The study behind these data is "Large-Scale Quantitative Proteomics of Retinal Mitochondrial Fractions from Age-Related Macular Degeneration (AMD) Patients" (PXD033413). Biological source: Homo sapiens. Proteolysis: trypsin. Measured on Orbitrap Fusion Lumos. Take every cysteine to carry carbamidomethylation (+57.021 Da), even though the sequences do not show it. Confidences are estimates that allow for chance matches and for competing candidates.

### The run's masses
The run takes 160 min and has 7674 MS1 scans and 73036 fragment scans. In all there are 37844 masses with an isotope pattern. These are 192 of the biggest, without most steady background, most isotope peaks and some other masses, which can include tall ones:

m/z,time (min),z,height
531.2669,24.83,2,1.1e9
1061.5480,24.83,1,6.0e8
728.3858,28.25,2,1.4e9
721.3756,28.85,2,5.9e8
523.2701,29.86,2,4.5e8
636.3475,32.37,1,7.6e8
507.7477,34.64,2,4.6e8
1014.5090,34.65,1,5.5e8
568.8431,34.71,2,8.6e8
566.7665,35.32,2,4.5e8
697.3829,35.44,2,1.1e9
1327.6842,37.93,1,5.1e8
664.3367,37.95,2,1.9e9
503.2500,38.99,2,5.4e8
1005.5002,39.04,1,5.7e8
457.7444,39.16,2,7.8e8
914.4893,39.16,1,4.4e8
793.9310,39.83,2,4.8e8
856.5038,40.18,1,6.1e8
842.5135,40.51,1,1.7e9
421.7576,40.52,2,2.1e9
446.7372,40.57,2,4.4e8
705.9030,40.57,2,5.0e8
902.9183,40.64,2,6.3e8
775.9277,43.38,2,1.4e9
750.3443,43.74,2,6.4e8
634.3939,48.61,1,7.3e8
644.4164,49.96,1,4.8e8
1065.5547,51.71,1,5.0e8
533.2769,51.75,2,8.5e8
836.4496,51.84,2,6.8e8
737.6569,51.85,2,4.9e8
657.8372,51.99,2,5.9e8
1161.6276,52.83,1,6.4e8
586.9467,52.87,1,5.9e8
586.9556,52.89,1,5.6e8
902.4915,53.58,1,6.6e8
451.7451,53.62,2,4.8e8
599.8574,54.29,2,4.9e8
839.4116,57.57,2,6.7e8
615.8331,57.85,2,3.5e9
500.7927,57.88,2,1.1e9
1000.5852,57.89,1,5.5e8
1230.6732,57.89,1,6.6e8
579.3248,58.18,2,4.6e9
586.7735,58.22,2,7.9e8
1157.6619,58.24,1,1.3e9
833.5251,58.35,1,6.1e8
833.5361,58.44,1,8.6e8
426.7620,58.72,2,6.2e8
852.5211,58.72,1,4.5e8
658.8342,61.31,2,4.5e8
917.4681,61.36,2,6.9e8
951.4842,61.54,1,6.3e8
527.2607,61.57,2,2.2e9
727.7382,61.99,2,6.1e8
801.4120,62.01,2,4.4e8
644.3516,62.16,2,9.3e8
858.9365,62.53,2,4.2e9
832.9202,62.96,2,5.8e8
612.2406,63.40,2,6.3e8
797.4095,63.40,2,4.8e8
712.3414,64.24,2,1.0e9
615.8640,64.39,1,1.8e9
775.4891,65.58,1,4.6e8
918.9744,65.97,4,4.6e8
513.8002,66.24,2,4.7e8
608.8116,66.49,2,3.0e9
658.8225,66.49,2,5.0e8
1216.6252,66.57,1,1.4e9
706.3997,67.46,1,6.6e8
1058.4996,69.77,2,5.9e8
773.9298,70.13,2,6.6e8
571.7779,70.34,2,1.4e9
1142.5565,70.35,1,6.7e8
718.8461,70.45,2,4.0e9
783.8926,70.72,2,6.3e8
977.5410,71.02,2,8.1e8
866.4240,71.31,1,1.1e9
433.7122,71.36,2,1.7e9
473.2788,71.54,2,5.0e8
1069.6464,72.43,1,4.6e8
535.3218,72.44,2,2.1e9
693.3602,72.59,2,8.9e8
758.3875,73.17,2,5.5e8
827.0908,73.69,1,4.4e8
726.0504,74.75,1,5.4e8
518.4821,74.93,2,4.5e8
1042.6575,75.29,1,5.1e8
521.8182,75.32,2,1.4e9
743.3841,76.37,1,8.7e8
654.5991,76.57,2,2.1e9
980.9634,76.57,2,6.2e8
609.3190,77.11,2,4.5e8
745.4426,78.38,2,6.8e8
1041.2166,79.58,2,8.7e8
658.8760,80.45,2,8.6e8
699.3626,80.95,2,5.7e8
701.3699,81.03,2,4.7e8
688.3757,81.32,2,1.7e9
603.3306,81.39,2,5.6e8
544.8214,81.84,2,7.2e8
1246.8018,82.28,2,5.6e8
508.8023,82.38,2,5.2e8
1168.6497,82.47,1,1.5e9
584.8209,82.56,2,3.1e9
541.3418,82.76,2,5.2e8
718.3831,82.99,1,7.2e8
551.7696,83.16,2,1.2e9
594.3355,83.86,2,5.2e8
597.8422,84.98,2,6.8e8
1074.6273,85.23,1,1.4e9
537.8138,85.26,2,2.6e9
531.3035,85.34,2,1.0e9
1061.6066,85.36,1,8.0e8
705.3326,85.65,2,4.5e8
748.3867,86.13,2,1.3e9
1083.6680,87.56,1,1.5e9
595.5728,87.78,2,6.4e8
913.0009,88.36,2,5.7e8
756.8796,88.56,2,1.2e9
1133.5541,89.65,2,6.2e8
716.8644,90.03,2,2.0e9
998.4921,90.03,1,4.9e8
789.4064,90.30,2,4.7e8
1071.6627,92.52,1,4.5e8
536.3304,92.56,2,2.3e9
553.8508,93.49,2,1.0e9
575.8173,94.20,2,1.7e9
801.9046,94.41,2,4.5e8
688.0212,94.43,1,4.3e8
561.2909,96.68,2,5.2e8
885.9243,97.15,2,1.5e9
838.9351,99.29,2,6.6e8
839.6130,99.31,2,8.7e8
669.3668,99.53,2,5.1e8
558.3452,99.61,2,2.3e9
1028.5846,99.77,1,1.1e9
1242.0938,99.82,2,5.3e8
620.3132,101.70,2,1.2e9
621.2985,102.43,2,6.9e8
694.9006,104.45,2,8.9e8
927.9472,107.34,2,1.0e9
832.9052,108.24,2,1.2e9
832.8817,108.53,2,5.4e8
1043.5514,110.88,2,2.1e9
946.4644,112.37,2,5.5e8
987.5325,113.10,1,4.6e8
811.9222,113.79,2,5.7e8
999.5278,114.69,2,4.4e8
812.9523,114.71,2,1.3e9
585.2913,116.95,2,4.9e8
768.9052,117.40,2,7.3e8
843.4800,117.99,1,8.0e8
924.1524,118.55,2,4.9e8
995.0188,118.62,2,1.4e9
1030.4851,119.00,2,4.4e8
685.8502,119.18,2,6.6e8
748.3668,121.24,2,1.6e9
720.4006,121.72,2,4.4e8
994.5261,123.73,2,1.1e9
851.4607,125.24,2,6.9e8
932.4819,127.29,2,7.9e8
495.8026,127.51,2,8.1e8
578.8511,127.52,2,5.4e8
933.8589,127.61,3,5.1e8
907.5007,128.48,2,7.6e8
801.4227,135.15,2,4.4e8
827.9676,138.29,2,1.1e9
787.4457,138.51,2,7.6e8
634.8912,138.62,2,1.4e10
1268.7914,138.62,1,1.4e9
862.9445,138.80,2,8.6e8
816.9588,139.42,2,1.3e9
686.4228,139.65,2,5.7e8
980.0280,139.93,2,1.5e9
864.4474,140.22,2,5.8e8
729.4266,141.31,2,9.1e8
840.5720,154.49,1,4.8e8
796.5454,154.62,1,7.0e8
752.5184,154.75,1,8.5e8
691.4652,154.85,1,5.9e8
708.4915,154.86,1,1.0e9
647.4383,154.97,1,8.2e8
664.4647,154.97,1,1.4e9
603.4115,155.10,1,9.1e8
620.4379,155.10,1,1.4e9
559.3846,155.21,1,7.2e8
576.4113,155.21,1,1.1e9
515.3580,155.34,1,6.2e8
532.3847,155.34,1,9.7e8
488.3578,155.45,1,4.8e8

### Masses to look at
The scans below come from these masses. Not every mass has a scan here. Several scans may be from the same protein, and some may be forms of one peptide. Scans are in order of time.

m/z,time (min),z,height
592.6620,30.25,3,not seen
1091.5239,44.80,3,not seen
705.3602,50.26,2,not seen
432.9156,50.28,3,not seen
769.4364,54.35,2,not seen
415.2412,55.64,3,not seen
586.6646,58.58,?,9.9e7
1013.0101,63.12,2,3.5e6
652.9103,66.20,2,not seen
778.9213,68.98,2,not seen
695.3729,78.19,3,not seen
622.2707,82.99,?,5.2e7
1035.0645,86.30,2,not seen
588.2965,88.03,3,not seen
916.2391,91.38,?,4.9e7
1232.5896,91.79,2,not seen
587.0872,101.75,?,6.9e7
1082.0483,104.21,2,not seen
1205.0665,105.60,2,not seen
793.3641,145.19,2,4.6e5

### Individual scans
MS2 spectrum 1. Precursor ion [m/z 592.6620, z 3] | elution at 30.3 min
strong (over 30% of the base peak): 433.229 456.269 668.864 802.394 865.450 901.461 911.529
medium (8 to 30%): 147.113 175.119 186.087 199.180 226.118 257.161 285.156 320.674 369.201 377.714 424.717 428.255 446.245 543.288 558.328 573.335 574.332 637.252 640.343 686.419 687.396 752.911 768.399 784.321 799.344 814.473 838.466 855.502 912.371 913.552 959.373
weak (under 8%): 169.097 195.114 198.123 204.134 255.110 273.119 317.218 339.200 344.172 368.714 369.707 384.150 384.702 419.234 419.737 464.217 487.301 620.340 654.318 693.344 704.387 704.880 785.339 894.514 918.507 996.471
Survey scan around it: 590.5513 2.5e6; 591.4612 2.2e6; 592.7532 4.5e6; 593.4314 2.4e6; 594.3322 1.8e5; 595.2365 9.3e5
Ion assignments: {"y1": 147.113, "b5++": 320.674, "internal-PQL": 339.200, "b6++": 369.201, "b7-NH3++": 424.717, "b7++": 433.229, "y9++": 456.269, "b4": 543.288, "y6": 573.335, "b5": 640.343, "y7": 686.419, "y8": 814.473, "b7": 865.450, "y9": 911.529}
Leading candidate: RKEEPPQPQLANGALK
Estimated confidence: 99%
Also possible: none found
Protein: GEL complex subunit OPTI (RAB5IF, Q9BUV8)

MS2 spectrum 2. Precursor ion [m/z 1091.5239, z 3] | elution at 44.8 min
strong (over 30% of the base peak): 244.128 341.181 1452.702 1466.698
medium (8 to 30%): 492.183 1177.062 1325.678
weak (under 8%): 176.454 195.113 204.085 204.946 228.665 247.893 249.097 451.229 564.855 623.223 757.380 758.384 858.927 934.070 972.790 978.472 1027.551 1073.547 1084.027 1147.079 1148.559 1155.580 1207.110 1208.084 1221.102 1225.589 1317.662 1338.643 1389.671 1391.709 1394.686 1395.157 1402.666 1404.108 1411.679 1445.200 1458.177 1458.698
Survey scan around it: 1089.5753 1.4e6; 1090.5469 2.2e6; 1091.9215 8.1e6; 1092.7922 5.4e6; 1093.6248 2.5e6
Ion assignments: {"internal-PP": 195.113, "y2": 244.128, "b2": 249.097, "y3": 341.181, "y4-H2O": 451.229, "b4": 492.183, "b5": 623.223, "b16++": 858.927, "b20++": 1084.027, "b21++": 1148.559, "b22++": 1177.062, "b23++": 1225.589, "y25++": 1325.678, "b25++": 1338.643, "b26++": 1402.666, "b27-NH3++": 1458.177, "b27++": 1466.698}
Leading candidate: [Gln->pyro-Glu]-QHQDMPAPRPPGPRPAPPQQEGPPEQQPPQ
Estimated confidence: 90%
Also possible: none found
Protein: Protein sel-1 homolog 1 (SEL1L, Q9UBV2)

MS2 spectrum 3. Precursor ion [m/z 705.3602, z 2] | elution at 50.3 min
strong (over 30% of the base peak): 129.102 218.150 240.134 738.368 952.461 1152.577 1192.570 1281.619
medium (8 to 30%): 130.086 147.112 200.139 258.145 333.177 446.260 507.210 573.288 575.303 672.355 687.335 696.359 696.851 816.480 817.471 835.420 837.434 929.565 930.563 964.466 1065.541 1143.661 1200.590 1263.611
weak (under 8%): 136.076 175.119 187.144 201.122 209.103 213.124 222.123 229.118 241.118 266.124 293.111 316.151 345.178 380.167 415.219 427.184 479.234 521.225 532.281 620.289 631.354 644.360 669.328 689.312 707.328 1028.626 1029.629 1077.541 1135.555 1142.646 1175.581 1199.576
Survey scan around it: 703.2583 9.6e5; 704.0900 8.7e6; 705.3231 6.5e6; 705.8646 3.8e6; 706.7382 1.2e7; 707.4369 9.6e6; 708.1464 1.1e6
Ion assignments: {"y1-H2O": 129.102, "y1-NH3": 130.086, "imm. Y": 136.076, "y1": 147.112, "y2-H2O": 200.139, "y2-NH3": 201.122, "y2": 218.150, "internal-LD": 229.118, "b2-H2O": 240.134, "b2-NH3": 241.118, "b2": 258.145, "internal-YE": 293.111, "y3-NH3": 316.151, "y3": 333.177, "b3": 345.178, "internal-SLDV": 415.219, "y4": 446.260, "internal-DVYE": 507.210, "internal-YELD": 521.225, "b5": 573.288, "y5": 575.303, "a6": 644.360, "b6": 672.355, "precursor-H2O++": 696.359, "precursor-NH3++": 696.851, "y6": 738.368, "b7": 835.420, "y7": 837.434, "y8": 952.461, "b8": 964.466, "y9": 1065.541, "b9": 1077.541, "y10-NH3": 1135.555, "y10": 1152.577, "b10": 1192.570, "b11": 1263.611, "y11": 1281.619}
Leading candidate: KESLDVYELDAK
Estimated confidence: 99%
Also possible: none found
Protein: Acid ceramidase (ASAH1, Q13510)
Probably mixed in: AGHNVIALVGGATAR, charge 2, m/z 703.90; its peaks: y1 175.119, b3 266.124, b4 380.167, b5 479.234, y6 532.281, y7 631.354

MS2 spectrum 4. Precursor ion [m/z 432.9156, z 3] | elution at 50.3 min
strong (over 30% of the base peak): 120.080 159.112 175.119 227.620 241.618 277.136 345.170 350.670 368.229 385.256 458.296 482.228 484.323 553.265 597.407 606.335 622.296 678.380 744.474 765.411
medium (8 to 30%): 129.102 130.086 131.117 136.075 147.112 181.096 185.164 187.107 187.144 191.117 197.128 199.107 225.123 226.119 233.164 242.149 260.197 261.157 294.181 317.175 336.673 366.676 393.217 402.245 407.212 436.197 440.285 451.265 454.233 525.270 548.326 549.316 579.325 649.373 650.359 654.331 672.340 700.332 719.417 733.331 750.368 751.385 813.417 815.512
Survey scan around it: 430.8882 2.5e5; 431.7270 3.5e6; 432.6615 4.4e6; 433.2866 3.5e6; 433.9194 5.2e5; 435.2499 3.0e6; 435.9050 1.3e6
Ion assignments: {"imm. F": 120.080, "y1": 175.119, "internal-VP": 197.128, "internal-FI-CO": 233.164, "b4++": 241.618, "internal-FI": 261.157, "b5++": 277.136, "a3": 317.175, "b3": 345.170, "b6++": 350.670, "y3-NH3": 368.229, "y3": 385.256, "b7++": 407.212, "a4": 454.233, "b4": 482.228, "y4": 484.323, "a5": 525.270, "b5": 553.265, "y5": 597.407, "a6": 672.340, "b6": 700.332, "y6": 744.474, "b7": 813.417, "y7": 815.512}
Leading candidate: RGMHAFIVPIR
Estimated confidence: 99%
Also possible: none found
Protein: Peroxisomal acyl-coenzyme A oxidase 2 (ACOX2, Q99424)

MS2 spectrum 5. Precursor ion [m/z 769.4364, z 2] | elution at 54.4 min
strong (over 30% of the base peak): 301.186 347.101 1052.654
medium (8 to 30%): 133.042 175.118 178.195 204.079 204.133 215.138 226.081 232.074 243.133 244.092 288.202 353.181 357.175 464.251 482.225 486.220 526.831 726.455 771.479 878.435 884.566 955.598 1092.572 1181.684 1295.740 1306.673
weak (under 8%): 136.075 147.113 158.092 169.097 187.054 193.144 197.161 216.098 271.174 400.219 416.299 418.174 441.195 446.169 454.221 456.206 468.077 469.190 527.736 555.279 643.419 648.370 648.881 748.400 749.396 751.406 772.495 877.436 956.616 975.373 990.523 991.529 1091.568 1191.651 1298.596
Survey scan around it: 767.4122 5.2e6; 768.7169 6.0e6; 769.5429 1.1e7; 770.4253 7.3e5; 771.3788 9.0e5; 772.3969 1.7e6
Ion assignments: {"y1-NH3": 158.092, "internal-PA": 169.097, "y1": 175.118, "a2": 215.138, "internal-EN-CO": 216.098, "internal-EN-H2O": 226.081, "b2": 243.133, "internal-EN": 244.092, "b3": 357.175, "y3": 416.299, "b4-NH3": 469.190, "b4": 486.220, "y9++": 526.831, "y5": 643.419, "y11++": 648.370, "y6": 771.479, "b8-H2O": 877.436, "b8-NH3": 878.435, "y7": 884.566, "y8": 955.598, "y9": 1052.654, "y10": 1181.684, "y11": 1295.740}
Leading candidate: LENEPAIQQVLKR
Estimated confidence: 98%
Also possible: none found
Protein: Peroxisomal acyl-coenzyme A oxidase 2 (ACOX2, Q99424)
Probably mixed in: CADVTLEGQVYPGK, charge 2, m/z 768.87; its peaks: y1 147.113, y2 204.133, b2 232.074, y3 301.186, b3 347.101, b4 446.169, y4 464.251, y7 748.400, y9 990.523, y10 1091.568

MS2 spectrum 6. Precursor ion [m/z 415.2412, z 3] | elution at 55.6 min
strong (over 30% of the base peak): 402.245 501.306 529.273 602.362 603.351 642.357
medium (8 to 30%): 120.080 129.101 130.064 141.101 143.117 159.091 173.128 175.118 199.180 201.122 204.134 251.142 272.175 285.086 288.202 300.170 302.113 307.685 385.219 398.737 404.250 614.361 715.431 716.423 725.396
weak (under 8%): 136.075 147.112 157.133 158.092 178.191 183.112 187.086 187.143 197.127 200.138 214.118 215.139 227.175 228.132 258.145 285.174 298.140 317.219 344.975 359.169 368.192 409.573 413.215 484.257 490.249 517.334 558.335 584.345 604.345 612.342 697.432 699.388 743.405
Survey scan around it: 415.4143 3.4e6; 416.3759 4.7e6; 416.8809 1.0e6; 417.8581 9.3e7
Ion assignments: {"y1-NH3": 158.092, "internal-TV-CO": 173.128, "y1": 175.118, "internal-TV-H2O": 183.112, "internal-LT-CO": 187.143, "internal-LT-H2O": 197.127, "internal-LL-CO": 199.180, "internal-NL-CO": 200.138, "internal-TV": 201.122, "internal-VN": 214.118, "internal-LT": 215.139, "internal-LL": 227.175, "internal-NL": 228.132, "y2": 288.202, "b3": 359.169, "y3-NH3": 385.219, "y3": 402.245, "b5": 529.273, "y5-H2O": 584.345, "y5": 602.362, "a6": 614.361, "b6": 642.357, "y6-H2O": 697.432, "b7-H2O": 725.396, "b7": 743.405}
Leading candidate: SRDGLLTVNLR
Estimated confidence: 99%
Also possible: none found
Protein: Pleckstrin homology domain-containing family B member 1 (PLEKHB1, Q9UF11)

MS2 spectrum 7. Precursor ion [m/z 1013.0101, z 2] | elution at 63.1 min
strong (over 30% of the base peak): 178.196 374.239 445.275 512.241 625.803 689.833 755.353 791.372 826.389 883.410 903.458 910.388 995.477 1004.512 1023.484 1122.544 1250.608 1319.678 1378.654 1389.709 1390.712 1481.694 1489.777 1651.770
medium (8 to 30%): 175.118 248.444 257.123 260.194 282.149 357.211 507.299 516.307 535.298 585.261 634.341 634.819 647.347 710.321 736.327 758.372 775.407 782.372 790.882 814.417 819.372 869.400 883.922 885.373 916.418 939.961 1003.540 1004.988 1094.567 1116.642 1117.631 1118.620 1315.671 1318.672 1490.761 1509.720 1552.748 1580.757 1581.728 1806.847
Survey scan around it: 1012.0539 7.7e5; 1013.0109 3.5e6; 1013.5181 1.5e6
Ion assignments: {"internal-QQ": 257.123, "y2": 260.194, "y3-NH3": 357.211, "y3": 374.239, "y4": 445.275, "b9++": 512.241, "y5": 516.307, "b11++": 625.803, "y6": 647.347, "b12++": 689.833, "b6": 710.321, "b13++": 755.353, "y7-NH3": 758.372, "y7": 775.407, "b14-NH3++": 782.372, "b14++": 790.882, "b15++": 826.389, "b16++": 883.410, "y8": 903.458, "b8": 910.388, "b17++": 939.961, "a9": 995.477, "precursor-NH3++": 1004.512, "b9": 1023.484, "b10": 1122.544, "b11": 1250.608, "y12": 1315.671, "b12": 1378.654, "a13": 1481.694, "b13": 1509.720, "a14": 1552.748, "b14": 1580.757, "b15": 1651.770}
Leading candidate: HASREEAELVQQMAANIK
Estimated confidence: 99%
Also possible: none found
Protein: Transmembrane protein 120B (TMEM120B, A0PK00)

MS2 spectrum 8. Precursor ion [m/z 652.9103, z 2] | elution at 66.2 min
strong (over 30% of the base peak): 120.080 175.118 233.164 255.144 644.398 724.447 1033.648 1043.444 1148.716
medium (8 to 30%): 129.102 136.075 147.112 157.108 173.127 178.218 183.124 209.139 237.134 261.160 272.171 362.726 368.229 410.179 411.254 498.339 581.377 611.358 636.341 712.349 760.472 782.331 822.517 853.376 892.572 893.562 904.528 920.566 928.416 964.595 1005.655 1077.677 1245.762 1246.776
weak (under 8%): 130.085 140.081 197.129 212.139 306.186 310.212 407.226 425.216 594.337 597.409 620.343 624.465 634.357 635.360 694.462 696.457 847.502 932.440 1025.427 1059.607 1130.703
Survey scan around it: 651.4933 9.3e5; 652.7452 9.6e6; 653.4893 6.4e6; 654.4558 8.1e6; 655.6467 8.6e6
Ion assignments: {"y1-H2O": 157.108, "y1": 175.118, "internal-PV": 197.129, "y2-NH3": 255.144, "y2": 272.171, "b6++": 306.186, "internal-LPV": 310.212, "b7++": 362.726, "y3-NH3": 368.229, "b8++": 411.254, "y5": 581.377, "b6-NH3": 594.337, "b6": 611.358, "precursor-NH3++": 644.398, "y6": 694.462, "b7": 724.447, "y7": 822.517, "a9": 892.572, "y8": 893.562, "b9": 920.566, "y9": 964.595, "a10": 1005.655, "b10": 1033.648, "y10": 1077.677, "b11": 1130.703, "y11": 1148.716}
Leading candidate: RALAAQLPVLPR
Estimated confidence: 99%
Also possible: none found
Protein: Oxaloacetate tautomerase FAHD2A, mitochondrial (FAHD2A, Q96GK7)

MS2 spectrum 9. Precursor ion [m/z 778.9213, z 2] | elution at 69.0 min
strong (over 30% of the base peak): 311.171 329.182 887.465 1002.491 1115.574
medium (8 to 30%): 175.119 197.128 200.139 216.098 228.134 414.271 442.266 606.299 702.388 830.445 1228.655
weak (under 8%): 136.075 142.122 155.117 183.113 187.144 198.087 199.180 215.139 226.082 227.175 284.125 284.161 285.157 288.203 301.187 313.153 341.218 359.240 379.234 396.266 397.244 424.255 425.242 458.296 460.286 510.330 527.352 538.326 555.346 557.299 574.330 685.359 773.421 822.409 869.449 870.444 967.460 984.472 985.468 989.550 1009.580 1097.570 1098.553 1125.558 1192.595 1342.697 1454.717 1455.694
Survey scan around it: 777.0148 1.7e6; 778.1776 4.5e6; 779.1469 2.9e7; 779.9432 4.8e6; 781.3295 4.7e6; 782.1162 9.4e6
Ion assignments: {"y1": 175.119, "a2": 187.144, "b2-H2O": 197.128, "internal-TN-H2O": 198.087, "internal-IL-CO": 199.180, "internal-NI-CO": 200.139, "b2": 215.139, "internal-TN": 216.098, "internal-IL": 227.175, "internal-NI": 228.134, "y2": 288.203, "a3": 301.187, "b3-H2O": 311.171, "b3": 329.182, "internal-NIL": 341.218, "y3": 359.240, "a4": 414.271, "b4-H2O": 424.255, "b4-NH3": 425.242, "b4": 442.266, "y4": 460.286, "a5": 527.352, "b5-NH3": 538.326, "b5": 555.346, "y5-NH3": 557.299, "y5": 574.330, "y6-NH3": 685.359, "y6": 702.388, "y7": 773.421, "y8": 830.445, "y9-H2O": 869.449, "y9-NH3": 870.444, "y9": 887.465, "y10-H2O": 984.472, "y10-NH3": 985.468, "y10": 1002.491, "b11": 1097.570, "y11-NH3": 1098.553, "y11": 1115.574, "y12": 1228.655, "y13": 1342.697}
Leading candidate: LTNILDGGAQNTALR
Estimated confidence: 99%
Also possible: none found
Protein: Peroxisomal acyl-coenzyme A oxidase 2 (ACOX2, Q99424)

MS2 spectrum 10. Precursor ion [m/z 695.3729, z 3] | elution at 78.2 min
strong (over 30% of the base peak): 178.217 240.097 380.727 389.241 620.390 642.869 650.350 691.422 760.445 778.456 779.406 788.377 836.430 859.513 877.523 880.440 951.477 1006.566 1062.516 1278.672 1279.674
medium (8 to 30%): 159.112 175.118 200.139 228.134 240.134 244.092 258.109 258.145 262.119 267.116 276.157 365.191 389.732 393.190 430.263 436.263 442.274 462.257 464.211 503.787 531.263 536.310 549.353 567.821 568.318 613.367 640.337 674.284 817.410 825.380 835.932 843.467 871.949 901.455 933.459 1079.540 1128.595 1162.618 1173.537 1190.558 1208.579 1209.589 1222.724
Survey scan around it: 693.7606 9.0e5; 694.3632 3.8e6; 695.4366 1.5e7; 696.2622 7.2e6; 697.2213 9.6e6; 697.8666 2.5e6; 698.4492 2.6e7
Ion assignments: {"b2": 200.139, "y2-H2O": 258.145, "y2": 276.157, "b8-H2O++": 380.727, "y3": 389.241, "b8++": 389.732, "b9-H2O++": 430.263, "b4": 436.263, "b10++": 503.787, "y9-NH3++": 531.263, "y4": 536.310, "b5": 549.353, "b11++": 567.821, "b11++ isotope": 568.318, "b6": 620.390, "y5": 650.350, "b7": 691.422, "b8-H2O": 760.445, "b8": 778.456, "b9-H2O": 859.513, "b9": 877.523, "y8-NH3": 933.459, "b10": 1006.566, "y10-NH3": 1190.558}
Leading candidate: KAHVLAASVEQATQNFLEK
Estimated confidence: 99%
Also possible: none found
Protein: Catenin alpha-2 (CTNNA2, P26232)

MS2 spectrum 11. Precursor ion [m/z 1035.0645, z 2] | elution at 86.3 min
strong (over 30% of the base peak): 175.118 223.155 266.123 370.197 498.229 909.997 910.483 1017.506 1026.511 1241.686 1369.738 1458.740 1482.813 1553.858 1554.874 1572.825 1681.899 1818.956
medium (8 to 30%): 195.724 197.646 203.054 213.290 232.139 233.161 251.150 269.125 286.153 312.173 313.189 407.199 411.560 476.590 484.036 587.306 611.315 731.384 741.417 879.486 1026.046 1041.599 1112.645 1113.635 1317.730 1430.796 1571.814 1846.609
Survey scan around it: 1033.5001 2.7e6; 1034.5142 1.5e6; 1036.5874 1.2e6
Ion assignments: {"y1": 175.118, "a2": 223.155, "y2": 232.139, "b2": 251.150, "internal-HQ": 266.123, "b3-H2O": 370.197, "b5": 587.306, "y17++": 909.997, "b17-H2O++": 910.483, "precursor-H2O++": 1026.046, "y10": 1041.599, "y11": 1112.645, "y12": 1241.686, "y13": 1369.738, "y14": 1482.813, "y15": 1553.858, "y15 isotope": 1554.874, "y16": 1681.899, "y17": 1818.956}
Leading candidate: HIHQALQEAAVQLLGVEGR
Estimated confidence: 99%
Also possible: none found
Protein: Phenylalanine--tRNA ligase, mitochondrial (FARS2, O95363)

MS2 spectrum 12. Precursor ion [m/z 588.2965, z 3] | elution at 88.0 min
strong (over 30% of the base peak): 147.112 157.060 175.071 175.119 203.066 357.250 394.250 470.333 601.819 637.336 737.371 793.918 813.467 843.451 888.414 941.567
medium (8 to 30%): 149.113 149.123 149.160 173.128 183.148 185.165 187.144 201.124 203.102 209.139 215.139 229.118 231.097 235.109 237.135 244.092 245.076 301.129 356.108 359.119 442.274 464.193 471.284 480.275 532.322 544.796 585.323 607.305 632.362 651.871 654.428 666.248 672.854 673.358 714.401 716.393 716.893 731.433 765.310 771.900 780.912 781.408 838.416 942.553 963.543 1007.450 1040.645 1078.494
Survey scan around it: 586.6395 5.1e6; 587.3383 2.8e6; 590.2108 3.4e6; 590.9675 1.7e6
Ion assignments: {"y1": 147.112, "a2": 175.071, "b2": 203.066, "y3": 357.250, "y4": 470.333, "y8++": 471.284, "y11++": 651.871, "y6": 714.401, "y12++": 716.393, "y12++ isotope": 716.893, "y13-H2O++": 771.900, "y13++": 780.912, "y13++ isotope": 781.408, "y7": 813.467, "y14++": 838.416, "y8": 941.567, "y9": 1040.645}
Leading candidate: SDEEDFVKVEDLPLK
Estimated confidence: 99%
Also possible: none found
Protein: Pericentriolar material 1 protein (PCM1, Q15154)

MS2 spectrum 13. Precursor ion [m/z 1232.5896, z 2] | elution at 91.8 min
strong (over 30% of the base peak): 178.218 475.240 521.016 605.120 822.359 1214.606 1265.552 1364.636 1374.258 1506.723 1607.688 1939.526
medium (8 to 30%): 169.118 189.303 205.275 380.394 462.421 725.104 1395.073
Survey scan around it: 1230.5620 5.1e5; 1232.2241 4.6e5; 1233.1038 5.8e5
Ion assignments: {"y3": 475.240, "y6": 822.359, "y10": 1265.552, "y11": 1364.636, "y13": 1506.723}
Leading candidate: SGILEQTGATAAVLQSDTMDHYR
Estimated confidence: 60%
Also possible: none found
Protein: Acidic fibroblast growth factor intracellular-binding protein (FIBP, O43427), if the peptide is right

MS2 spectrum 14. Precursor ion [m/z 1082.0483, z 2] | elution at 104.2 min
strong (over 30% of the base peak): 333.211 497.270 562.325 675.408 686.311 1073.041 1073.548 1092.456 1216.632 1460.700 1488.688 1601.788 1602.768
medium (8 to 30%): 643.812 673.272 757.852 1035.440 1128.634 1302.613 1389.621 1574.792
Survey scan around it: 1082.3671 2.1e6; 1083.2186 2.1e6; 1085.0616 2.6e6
Ion assignments: {"y3": 333.211, "y5": 562.325, "b5": 673.272, "y6": 675.408, "b12-H2O++": 686.311, "b8": 1035.440, "precursor-H2O++": 1073.041, "precursor-NH3++": 1073.548, "b9": 1092.456, "b11": 1302.613, "b12": 1389.621, "a13": 1460.700, "b13": 1488.688, "b14": 1601.788}
Leading candidate: REEEEFNTGPLSVLTQSVK
Estimated confidence: 90%
Also possible: none found
Protein: Small nuclear ribonucleoprotein Sm D2 (SNRPD2, P62316)

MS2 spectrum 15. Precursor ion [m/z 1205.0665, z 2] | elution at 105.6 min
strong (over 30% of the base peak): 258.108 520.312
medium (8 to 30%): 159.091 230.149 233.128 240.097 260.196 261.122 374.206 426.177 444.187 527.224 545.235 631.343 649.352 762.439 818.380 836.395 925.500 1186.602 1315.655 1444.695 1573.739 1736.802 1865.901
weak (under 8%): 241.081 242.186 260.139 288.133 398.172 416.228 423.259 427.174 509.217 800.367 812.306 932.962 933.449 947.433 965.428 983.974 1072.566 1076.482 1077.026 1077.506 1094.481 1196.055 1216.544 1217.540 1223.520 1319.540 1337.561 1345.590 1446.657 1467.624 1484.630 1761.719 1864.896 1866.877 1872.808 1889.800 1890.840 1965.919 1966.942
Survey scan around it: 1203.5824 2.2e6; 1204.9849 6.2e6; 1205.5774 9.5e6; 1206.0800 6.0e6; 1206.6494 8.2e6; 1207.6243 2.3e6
Ion assignments: {"imm. W": 159.091, "internal-TK": 230.149, "internal-PY-CO": 233.128, "b2-H2O": 240.097, "b2-NH3": 241.081, "y2-H2O": 242.186, "b2": 258.108, "internal-WT-CO": 260.139, "y2": 260.196, "internal-PY": 261.122, "internal-WT": 288.133, "internal-PYL": 374.206, "internal-WTK": 416.228, "y3": 423.259, "b3-H2O": 426.177, "b3": 444.187, "y4": 520.312, "b4-H2O": 527.224, "b4": 545.235, "y5-H2O": 631.343, "y5": 649.352, "y6": 762.439, "b6-H2O": 818.380, "b6": 836.395, "y7": 925.500, "b7": 965.428, "y8": 1072.566, "b8": 1094.481, "y9": 1186.602, "precursor-H2O++": 1196.055, "b9": 1223.520, "y10": 1315.655, "b10-H2O": 1319.540, "b10": 1337.561, "y11": 1444.695, "b11": 1484.630, "y12": 1573.739, "y13": 1736.802, "y14": 1864.896, "y14 isotope": 1865.901}
Leading candidate: EQWTKYEEENFYLEPYLK
Estimated confidence: 99%
Also possible: none found
Protein: Cytochrome b-c1 complex subunit 7 (UQCRB, P14927)

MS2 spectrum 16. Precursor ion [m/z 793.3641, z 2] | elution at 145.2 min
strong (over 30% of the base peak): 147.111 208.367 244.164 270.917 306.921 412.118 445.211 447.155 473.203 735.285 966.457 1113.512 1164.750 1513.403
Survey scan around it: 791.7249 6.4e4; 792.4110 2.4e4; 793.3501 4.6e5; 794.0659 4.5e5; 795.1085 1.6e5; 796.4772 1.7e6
Ion assignments: {"y1": 147.111, "y2": 244.164, "b4": 473.203, "b6": 735.285, "y8": 966.457, "y9": 1113.512}
Leading candidate: [Gln->pyro-Glu]-QDVFFDMEAYLPK
Estimated confidence: 90%
Also possible: none found
Protein: Transmembrane protein 120B (TMEM120B, A0PK00)

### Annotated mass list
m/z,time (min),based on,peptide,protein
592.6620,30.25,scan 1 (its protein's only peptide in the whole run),RKEEPPQPQLANGALK,RAB5IF (rests on one peptide)
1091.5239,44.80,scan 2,[Gln->pyro-Glu]-QHQDMPAPRPPGPRPAPPQQEGPPEQQPPQ,SEL1L
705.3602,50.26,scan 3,KESLDVYELDAK,ASAH1
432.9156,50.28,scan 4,RGMHAFIVPIR,ACOX2
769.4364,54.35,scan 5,LENEPAIQQVLKR,ACOX2
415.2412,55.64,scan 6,SRDGLLTVNLR,PLEKHB1
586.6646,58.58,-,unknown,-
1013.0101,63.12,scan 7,HASREEAELVQQMAANIK,TMEM120B
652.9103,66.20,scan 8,RALAAQLPVLPR,FAHD2A
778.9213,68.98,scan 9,LTNILDGGAQNTALR,ACOX2
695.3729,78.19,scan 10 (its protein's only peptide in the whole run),KAHVLAASVEQATQNFLEK,CTNNA2 (rests on one peptide)
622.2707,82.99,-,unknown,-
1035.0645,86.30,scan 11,HIHQALQEAAVQLLGVEGR,FARS2
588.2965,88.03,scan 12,SDEEDFVKVEDLPLK,PCM1
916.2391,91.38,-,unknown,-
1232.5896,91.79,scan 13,SGILEQTGATAAVLQSDTMDHYR (uncertain),"FIBP, if the peptide is right"
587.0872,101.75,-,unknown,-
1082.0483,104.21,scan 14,REEEEFNTGPLSVLTQSVK,SNRPD2
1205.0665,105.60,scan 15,EQWTKYEEENFYLEPYLK,UQCRB
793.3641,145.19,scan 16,[Gln->pyro-Glu]-QDVFFDMEAYLPK,TMEM120B

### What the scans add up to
- Scans 4, 5 and 9: 3 peptides of Peroxisomal acyl-coenzyme A oxidase 2 (ACOX2, Q99424). These scans cover residues 36-50, 215-225 and 562-574 of its 681 residues.
- Scans 7 and 16: 2 peptides of Transmembrane protein 120B (TMEM120B, A0PK00). These scans cover residues 67-84 and 87-99 of its 339 residues.